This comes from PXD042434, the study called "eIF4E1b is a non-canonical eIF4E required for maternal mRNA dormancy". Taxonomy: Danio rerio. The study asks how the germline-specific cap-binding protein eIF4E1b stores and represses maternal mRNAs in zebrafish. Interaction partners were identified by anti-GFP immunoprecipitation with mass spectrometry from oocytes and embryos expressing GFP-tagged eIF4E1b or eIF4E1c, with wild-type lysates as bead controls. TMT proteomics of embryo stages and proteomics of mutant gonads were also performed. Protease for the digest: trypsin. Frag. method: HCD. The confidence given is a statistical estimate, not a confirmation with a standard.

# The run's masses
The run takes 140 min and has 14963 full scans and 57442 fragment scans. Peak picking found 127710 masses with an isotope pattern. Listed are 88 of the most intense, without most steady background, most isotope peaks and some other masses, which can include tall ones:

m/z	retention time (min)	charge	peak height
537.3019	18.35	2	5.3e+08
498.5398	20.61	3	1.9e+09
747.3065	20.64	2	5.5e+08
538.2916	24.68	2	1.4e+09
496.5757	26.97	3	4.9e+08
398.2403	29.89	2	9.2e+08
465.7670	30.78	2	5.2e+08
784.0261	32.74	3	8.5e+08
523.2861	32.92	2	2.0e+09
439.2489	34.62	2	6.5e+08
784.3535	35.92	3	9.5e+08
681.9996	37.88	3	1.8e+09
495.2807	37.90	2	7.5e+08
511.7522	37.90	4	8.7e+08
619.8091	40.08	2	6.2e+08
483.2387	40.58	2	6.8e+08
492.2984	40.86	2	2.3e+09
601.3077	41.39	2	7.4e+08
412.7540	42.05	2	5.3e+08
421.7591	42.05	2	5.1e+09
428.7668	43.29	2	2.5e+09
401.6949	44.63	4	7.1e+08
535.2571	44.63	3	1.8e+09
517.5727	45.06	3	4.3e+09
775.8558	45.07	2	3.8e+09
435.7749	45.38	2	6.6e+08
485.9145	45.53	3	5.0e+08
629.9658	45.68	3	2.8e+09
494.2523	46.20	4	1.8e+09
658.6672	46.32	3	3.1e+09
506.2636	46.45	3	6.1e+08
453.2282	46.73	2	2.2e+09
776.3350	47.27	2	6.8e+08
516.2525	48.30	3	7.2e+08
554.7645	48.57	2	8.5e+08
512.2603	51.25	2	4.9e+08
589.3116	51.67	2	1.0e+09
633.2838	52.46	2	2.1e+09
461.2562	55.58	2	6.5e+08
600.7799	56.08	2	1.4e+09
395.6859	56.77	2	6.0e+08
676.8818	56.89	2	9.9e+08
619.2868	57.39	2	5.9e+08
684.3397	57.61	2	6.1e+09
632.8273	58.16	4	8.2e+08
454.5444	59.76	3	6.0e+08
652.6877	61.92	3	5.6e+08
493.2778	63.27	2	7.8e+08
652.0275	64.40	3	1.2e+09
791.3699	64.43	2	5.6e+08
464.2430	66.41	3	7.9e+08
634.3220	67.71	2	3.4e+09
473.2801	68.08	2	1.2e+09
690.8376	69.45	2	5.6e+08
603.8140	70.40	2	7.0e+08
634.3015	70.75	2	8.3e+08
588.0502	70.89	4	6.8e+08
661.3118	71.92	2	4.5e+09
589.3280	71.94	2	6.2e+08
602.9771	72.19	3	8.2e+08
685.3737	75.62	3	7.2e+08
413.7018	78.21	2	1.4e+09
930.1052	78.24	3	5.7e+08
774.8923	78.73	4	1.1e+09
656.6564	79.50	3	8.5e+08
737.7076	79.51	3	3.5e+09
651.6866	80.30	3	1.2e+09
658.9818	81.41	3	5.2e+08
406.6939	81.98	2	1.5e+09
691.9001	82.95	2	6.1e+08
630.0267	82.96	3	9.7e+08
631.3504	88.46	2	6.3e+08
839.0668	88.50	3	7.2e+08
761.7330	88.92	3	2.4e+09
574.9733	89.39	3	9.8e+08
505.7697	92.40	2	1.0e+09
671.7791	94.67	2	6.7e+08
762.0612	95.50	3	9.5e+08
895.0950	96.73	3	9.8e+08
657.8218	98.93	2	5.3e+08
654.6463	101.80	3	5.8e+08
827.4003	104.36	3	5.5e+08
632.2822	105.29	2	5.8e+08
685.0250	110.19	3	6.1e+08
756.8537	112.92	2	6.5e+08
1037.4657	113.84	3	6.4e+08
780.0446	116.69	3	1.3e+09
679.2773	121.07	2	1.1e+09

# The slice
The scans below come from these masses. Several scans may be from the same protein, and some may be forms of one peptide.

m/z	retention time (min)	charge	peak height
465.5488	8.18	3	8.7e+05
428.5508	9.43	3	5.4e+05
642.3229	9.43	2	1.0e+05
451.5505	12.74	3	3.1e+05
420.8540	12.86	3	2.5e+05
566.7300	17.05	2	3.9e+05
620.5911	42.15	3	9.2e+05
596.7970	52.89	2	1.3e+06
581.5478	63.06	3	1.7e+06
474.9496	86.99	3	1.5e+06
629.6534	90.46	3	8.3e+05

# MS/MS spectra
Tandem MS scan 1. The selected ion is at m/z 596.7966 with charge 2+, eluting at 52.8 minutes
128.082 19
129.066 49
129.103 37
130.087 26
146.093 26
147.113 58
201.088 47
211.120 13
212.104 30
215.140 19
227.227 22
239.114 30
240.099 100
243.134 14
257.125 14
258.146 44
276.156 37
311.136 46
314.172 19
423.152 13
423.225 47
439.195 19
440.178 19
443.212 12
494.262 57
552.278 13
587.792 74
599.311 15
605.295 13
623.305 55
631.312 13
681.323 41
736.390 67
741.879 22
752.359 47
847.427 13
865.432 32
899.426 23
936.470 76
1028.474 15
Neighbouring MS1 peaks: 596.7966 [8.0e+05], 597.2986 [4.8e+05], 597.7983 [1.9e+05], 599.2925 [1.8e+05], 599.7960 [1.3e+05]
Labelled peaks:
147.113 → y_1 +K
276.156 → y_2 +E
423.225 → y_3 +F
494.262 → y_4 +A
623.305 → y_5 +E
736.390 → y_6 +L
865.432 → y_7 +E
936.470 → y_8 +A
257.125 → b_2 +QQ
129.103 → y_1-H2O
130.087 → y_1-NH3
258.146 → y_2-H2O
605.295 → y_5-H2O
847.427 → y_7-H2O
239.114 → b_2-H2O
240.099 → b_2-NH3
311.136 → b_3-NH3
439.195 → b_4-H2O
440.178 → b_4-NH3
552.278 → b_5-H2O
681.323 → b_6-H2O
752.359 → b_7-H2O
899.426 → b_8-H2O
1028.474 → b_9-H2O
587.792 → prec-H2O++
201.088 → int AE
215.140 → int EL-CO
243.134 → int EL
314.172 → int AEL
443.212 → int AELE
Ranking:
1) QQAELEAFEK (near certain)
From: NF-X1-type zinc finger protein NFXL1 (nfxl1, A0AB32THU4)

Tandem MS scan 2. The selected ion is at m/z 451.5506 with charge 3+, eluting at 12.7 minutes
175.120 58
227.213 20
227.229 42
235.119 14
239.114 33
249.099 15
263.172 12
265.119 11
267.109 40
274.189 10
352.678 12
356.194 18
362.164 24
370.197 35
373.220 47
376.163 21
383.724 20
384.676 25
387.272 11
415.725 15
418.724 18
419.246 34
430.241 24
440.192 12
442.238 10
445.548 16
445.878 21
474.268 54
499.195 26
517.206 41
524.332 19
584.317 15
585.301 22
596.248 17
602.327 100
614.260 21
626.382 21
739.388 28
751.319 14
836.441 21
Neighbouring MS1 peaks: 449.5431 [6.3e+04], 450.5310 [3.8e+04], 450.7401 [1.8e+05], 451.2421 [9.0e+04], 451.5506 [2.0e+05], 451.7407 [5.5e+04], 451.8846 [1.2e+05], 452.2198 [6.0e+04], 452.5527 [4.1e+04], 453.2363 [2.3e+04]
Labelled peaks:
175.120 → y_1 +R
373.220 → y_3 +PT
474.268 → y_4 +T
602.327 → y_5 +Q
739.388 → y_6 +H
370.197 → y_6++
836.441 → y_7 +P
418.724 → y_7++
267.109 → b_2 +HE
517.206 → b_4 +YS
614.260 → b_5 +P
751.319 → b_6 +H
376.163 → b_6++
440.192 → b_7++ +Q
356.194 → y_3-NH3
584.317 → y_5-H2O
585.301 → y_5-NH3
249.099 → b_2-H2O
499.195 → b_4-H2O
596.248 → b_5-H2O
239.114 → a_2
445.548 → prec-H2O+++
445.878 → prec-NH3+++
235.119 → int PH
Ranking:
1) HEYSPHQTPTR (near certain)
From: NF-X1-type zinc finger protein NFXL1 (nfxl1, A0AB32THU4)

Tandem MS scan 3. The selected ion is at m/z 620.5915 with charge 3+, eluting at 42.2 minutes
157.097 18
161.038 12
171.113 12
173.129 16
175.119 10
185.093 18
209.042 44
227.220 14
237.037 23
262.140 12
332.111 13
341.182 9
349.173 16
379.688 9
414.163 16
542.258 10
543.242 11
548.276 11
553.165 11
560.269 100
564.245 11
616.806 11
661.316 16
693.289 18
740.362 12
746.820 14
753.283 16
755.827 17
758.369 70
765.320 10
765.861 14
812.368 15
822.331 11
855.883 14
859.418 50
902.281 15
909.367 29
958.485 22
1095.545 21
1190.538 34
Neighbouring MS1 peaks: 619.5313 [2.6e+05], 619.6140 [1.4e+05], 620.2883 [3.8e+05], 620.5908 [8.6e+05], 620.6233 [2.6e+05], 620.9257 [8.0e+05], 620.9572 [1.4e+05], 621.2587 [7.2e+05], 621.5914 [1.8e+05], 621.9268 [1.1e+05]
Labelled peaks:
262.140 → y_2 +DK
349.173 → y_3 +S
560.269 → y_5 +PN
661.316 → y_6 +T
758.369 → y_7 +P
379.688 → y_7++
859.418 → y_8 +T
958.485 → y_9 +V
1095.545 → y_10 +H
548.276 → y_10++
616.806 → y_11++ +H
755.827 → y_13++ +EC[+45.9877]
812.368 → y_14++ +L
855.883 → y_15++ +S
237.037 → b_2 +C[+45.9877]S
902.281 → b_7
542.258 → y_5-H2O
543.242 → y_5-NH3
740.362 → y_7-H2O
746.820 → y_13-H2O++
332.111 → b_3-H2O
209.042 → a_2
414.163 → int PNSD
553.165 → int EC[+45.9877]HH
Ranking:
1) C[+45.9877]SLEC[+45.9877]HHVTPTPNSDK (very likely)
From: NF-X1-type zinc finger protein NFXL1 (nfxl1, A0AB32THU4)

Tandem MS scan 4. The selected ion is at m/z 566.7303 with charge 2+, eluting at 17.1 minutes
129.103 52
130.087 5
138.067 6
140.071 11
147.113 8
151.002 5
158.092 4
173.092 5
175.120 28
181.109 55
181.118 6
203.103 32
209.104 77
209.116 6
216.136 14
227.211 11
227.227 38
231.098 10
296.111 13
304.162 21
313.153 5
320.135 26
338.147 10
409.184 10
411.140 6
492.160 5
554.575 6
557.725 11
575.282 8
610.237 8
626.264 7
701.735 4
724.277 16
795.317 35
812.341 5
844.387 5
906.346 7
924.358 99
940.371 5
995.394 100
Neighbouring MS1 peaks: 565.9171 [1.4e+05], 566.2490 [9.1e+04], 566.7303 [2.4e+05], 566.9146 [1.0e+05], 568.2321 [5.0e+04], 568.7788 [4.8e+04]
Labelled peaks:
175.120 → y_1 +R
304.162 → y_2 +E
575.282 → y_5 +AAE
724.277 → y_6 +C[+45.9877]
795.317 → y_7 +A
924.358 → y_8 +E
995.394 → y_9 +A
209.104 → b_2 +HA
338.147 → b_3 +E
409.184 → b_4 +A
158.092 → y_1-NH3
906.346 → y_8-H2O
320.135 → b_3-H2O
181.109 → a_2
557.725 → prec-H2O++
Ranking:
1) HAEAC[+45.9877]AAEER (very likely)
From: NF-X1-type zinc finger protein NFXL1 (nfxl1, A0AB32THU4)

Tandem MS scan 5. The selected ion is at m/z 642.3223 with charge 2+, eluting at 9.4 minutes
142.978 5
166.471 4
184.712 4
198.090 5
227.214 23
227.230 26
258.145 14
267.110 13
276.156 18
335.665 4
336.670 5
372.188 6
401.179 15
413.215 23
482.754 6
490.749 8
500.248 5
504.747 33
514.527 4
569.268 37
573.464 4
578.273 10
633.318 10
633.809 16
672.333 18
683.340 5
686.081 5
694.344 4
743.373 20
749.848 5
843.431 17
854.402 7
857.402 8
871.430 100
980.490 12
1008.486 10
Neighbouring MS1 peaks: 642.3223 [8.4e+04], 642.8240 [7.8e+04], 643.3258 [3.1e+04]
Labelled peaks:
276.156 → y_2 +EK
413.215 → y_3 +H
401.179 → b_3 +RED
500.248 → b_4 +V
672.333 → b_6 +TA
336.670 → b_6++
743.373 → b_7 +A
372.188 → b_7++
871.430 → b_8 +Q
1008.486 → b_9 +H
504.747 → b_9++
569.268 → b_10++ +E
258.145 → y_2-H2O
980.490 → y_9-H2O
490.749 → y_9-H2O++
854.402 → b_8-NH3
843.431 → a_8
633.318 → prec-H2O++
633.809 → prec-NH3++
267.110 → int HE
Ranking:
1) REDVTAAQHEK (near certain)
From: mRNA-decapping enzyme 1A isoform X1 (dcp1a, A0AC58G6G4)

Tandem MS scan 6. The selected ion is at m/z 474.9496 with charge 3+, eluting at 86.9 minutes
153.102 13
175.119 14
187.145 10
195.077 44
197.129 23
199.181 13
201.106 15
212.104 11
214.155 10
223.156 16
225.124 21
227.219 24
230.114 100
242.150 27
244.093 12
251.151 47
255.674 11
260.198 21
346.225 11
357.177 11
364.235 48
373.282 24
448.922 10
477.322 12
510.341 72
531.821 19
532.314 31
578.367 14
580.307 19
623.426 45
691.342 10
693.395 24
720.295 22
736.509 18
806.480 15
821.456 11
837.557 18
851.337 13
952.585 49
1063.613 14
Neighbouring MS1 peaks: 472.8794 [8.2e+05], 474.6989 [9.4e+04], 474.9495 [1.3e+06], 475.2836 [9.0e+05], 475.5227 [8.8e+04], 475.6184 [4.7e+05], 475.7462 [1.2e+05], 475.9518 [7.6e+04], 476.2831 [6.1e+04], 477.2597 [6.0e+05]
Labelled peaks:
260.198 → y_2 +IK
373.282 → y_3 +L
187.145 → y_3++
510.341 → y_4 +H
255.674 → y_4++
623.426 → y_5 +I
736.509 → y_6 +L
837.557 → y_7 +T
952.585 → y_8 +D
230.114 → b_2 +TQ
1063.613 → y_9-NH3
531.821 → y_9-H2O++
532.314 → y_9-NH3++
212.104 → b_2-H2O
214.155 → int QL-CO
223.156 → int IH-CO
242.150 → int QL
244.093 → int QD
251.151 → int IH
357.177 → int LQD
364.235 → int LIH
477.322 → int LIHL
Ranking:
1) TQLQDTLIHLIK (near certain)
From: mRNA-decapping enzyme 1A isoform X1 (dcp1a, A0AC58G6G4)

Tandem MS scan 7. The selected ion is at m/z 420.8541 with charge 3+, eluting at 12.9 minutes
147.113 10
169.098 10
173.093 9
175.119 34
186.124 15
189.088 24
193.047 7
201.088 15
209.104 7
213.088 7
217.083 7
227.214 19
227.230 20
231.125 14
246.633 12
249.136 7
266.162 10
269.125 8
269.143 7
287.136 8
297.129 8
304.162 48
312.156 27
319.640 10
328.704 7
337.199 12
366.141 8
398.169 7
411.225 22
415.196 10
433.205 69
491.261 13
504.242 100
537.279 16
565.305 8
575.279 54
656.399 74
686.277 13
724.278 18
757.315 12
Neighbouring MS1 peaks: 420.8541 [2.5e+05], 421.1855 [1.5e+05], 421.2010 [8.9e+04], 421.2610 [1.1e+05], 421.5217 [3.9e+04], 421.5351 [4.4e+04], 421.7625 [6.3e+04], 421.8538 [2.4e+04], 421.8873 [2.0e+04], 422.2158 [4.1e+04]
Relative to scan 4, this peptide measures about 128.09 Da heavier. The peaks in common include scan 4's y_1, y_2, y_5 and y_6. Shifted by that mass: scan 4's b_2 to 337.199 (b_3 here), b_4 to 537.279 (b_5 here).
Labelled peaks:
175.119 → y_1 +R
304.162 → y_2 +E
433.205 → y_3 +E
504.242 → y_4 +A
575.279 → y_5 +A
724.278 → y_6 +C[+45.9877]
266.162 → b_2 +KH
337.199 → b_3 +A
537.279 → b_5 +EA
269.143 → b_5++
686.277 → b_6 +C[+45.9877]
757.315 → b_7 +A
287.136 → y_2-NH3
415.196 → y_3-H2O
249.136 → b_2-NH3
173.093 → int AE-CO
201.088 → int AE
209.104 → int HA
Ranking:
1) KHAEAC[+45.9877]AAEER (very likely)
From: NF-X1-type zinc finger protein NFXL1 (nfxl1, A0AB32THU4)

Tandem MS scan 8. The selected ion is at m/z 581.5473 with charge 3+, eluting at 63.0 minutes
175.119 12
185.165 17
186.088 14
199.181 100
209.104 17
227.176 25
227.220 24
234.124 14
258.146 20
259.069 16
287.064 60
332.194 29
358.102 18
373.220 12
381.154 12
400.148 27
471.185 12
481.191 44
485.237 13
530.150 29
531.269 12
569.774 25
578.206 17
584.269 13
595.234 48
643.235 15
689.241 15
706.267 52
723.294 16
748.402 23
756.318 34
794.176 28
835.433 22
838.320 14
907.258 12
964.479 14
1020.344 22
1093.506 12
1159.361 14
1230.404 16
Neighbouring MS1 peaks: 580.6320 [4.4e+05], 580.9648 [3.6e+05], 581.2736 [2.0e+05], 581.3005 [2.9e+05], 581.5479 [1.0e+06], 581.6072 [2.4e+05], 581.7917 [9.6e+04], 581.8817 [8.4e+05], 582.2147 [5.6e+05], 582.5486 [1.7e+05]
Labelled peaks:
332.194 → y_3 +GQK
481.191 → y_4 +C[+45.9877]
595.234 → y_5 +N
723.294 → y_6 +Q
838.320 → y_7 +D
1159.361 → y_10 +GDC[+45.9877]
1230.404 → y_11 +A
227.176 → b_2 +LL
584.269 → b_5 +C[+45.9877]HA
756.318 → b_7 +GD
1020.344 → b_9 +C[+45.9877]D
258.146 → y_2-NH3
578.206 → y_5-NH3
706.267 → y_6-NH3
199.181 → a_2
186.088 → int GQ
209.104 → int HA
259.069 → int C[+45.9877]H-CO
287.064 → int C[+45.9877]H
358.102 → int C[+45.9877]HA
381.154 → int HAGD
400.148 → int LC[+45.9877]H
471.185 → int LC[+45.9877]HA
Ranking:
1) LLC[+45.9877]HAGDC[+45.9877]DQNC[+45.9877]GQK (very likely)
From: NF-X1-type zinc finger protein NFXL1 (nfxl1, A0AB32THU4)

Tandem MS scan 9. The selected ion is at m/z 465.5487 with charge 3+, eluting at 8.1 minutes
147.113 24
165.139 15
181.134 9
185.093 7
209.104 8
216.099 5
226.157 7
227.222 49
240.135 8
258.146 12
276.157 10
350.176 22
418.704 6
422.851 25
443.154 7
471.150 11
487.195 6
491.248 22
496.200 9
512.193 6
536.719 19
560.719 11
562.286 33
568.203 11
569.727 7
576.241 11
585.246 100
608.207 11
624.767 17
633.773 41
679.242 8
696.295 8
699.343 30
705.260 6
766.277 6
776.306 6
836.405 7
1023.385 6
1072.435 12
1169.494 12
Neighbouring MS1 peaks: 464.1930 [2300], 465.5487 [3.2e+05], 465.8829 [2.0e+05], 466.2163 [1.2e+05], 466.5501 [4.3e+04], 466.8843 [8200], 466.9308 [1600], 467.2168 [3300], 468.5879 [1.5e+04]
Labelled peaks:
147.113 → y_1 +K
276.157 → y_2 +E
491.248 → y_4 +SQ
562.286 → y_5 +A
699.343 → y_6 +H
350.176 → y_6++
836.405 → y_7 +H
418.704 → y_7++
1072.435 → y_9 +SC[+45.9877]
536.719 → y_9++
1169.494 → y_10 +P
585.246 → y_10++
633.773 → y_11++ +P
422.851 → y_11+++
226.157 → b_2 +KP
696.295 → b_6
624.767 → b_11++
258.146 → y_2-H2O
576.241 → y_10-H2O++
185.093 → int PS
209.104 → int HA
216.099 → int SQ
471.150 → int PSC[+45.9877]H
568.203 → int PPSC[+45.9877]H
608.207 → int PSC[+45.9877]HH
679.242 → int PSC[+45.9877]HHA
705.260 → int PPSC[+45.9877]HH
Ranking:
1) KPPSC[+45.9877]HHASQEK (very likely)
From: NF-X1-type zinc finger protein NFXL1 (nfxl1, A0AB32THU4)

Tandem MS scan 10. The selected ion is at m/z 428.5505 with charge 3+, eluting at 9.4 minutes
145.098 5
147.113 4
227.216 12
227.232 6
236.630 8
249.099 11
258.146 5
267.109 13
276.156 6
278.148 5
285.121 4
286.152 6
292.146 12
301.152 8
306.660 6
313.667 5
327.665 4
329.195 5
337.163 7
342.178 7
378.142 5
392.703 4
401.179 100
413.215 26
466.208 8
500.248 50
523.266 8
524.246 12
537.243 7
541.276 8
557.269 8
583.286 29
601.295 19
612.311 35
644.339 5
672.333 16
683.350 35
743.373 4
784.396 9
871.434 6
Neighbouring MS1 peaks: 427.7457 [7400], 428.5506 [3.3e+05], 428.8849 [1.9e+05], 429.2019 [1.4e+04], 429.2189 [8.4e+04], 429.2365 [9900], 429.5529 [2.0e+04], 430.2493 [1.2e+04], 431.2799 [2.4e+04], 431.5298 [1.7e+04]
The same neutral mass as scan 5, at another charge and at about the same time. Shared peaks include that scan's b_3, b_4, b_6, b_7, b_8, y_2 and y_3.
Labelled peaks:
147.113 → y_1 +K
276.156 → y_2 +E
413.215 → y_3 +H
541.276 → y_4 +Q
612.311 → y_5 +A
306.660 → y_5++
683.350 → y_6 +A
342.178 → y_6++
784.396 → y_7 +T
392.703 → y_7++
286.152 → b_2 +RE
401.179 → b_3 +D
500.248 → b_4 +V
601.295 → b_5 +T
301.152 → b_5++
672.333 → b_6 +A
743.373 → b_7 +A
871.434 → b_8 +Q
258.146 → y_2-H2O
523.266 → y_4-H2O
524.246 → y_4-NH3
583.286 → b_5-H2O
292.146 → b_5-H2O++
327.665 → b_6-H2O++
644.339 → a_6
249.099 → int HE-H2O
267.109 → int HE
337.163 → int AQH
466.208 → int AQHE
Ranking:
1) REDVTAAQHEK (near certain)
From: mRNA-decapping enzyme 1A isoform X1 (dcp1a, A0AC58G6G4)

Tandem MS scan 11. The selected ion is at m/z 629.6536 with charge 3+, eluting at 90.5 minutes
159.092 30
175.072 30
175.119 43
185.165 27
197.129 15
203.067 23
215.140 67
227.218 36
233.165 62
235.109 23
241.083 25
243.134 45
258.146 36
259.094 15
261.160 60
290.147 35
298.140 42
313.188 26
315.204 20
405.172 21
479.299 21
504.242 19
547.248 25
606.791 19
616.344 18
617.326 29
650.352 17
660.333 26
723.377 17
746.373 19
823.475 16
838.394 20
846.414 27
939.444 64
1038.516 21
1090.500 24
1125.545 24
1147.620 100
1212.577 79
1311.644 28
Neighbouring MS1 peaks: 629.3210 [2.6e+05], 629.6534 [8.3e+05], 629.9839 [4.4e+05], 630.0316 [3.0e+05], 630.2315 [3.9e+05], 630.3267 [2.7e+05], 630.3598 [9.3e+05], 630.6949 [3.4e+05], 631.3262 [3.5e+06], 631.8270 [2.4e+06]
Labelled peaks:
479.299 → y_4
838.394 → y_7 +DED
939.444 → y_8 +T
1038.516 → y_9 +V
1125.545 → y_10 +S
1212.577 → y_11 +S
606.791 → y_11++
1311.644 → y_12 +V
203.067 → b_2 +DS
315.204 → y_3-NH3
298.140 → b_3-H2O
175.072 → a_2
Ranking:
1) DSIFLVSSVTDEDFGKK (near certain)
From: NF-X1-type zinc finger protein NFXL1 (nfxl1, A0AB32THU4)

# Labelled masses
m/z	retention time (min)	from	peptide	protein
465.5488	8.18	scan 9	KPPSC[+45.9877]HHASQEK	nfxl1
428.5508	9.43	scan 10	REDVTAAQHEK	dcp1a
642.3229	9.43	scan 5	REDVTAAQHEK	dcp1a
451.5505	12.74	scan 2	HEYSPHQTPTR	nfxl1
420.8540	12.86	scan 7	KHAEAC[+45.9877]AAEER	nfxl1
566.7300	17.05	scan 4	HAEAC[+45.9877]AAEER	nfxl1
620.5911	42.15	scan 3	C[+45.9877]SLEC[+45.9877]HHVTPTPNSDK	nfxl1
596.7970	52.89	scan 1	QQAELEAFEK	nfxl1
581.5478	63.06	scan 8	LLC[+45.9877]HAGDC[+45.9877]DQNC[+45.9877]GQK	nfxl1
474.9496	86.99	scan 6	TQLQDTLIHLIK	dcp1a
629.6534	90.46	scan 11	DSIFLVSSVTDEDFGKK	nfxl1

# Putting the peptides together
- Scans 1, 2, 3, 4, 7, 8, 9 and 11: 8 peptides of NF-X1-type zinc finger protein NFXL1 (nfxl1, A0AB32THU4). These scans cover residues 158-174, 185-195, 520-531, 639-654, 744-758, 796-806 and 816-825 of its 885 residues.
- Scans 5, 6 and 10: 2 peptides of mRNA-decapping enzyme 1A isoform X1 (dcp1a, A0AC58G6G4). These scans cover residues 199-209 and 413-424 of its 450 residues.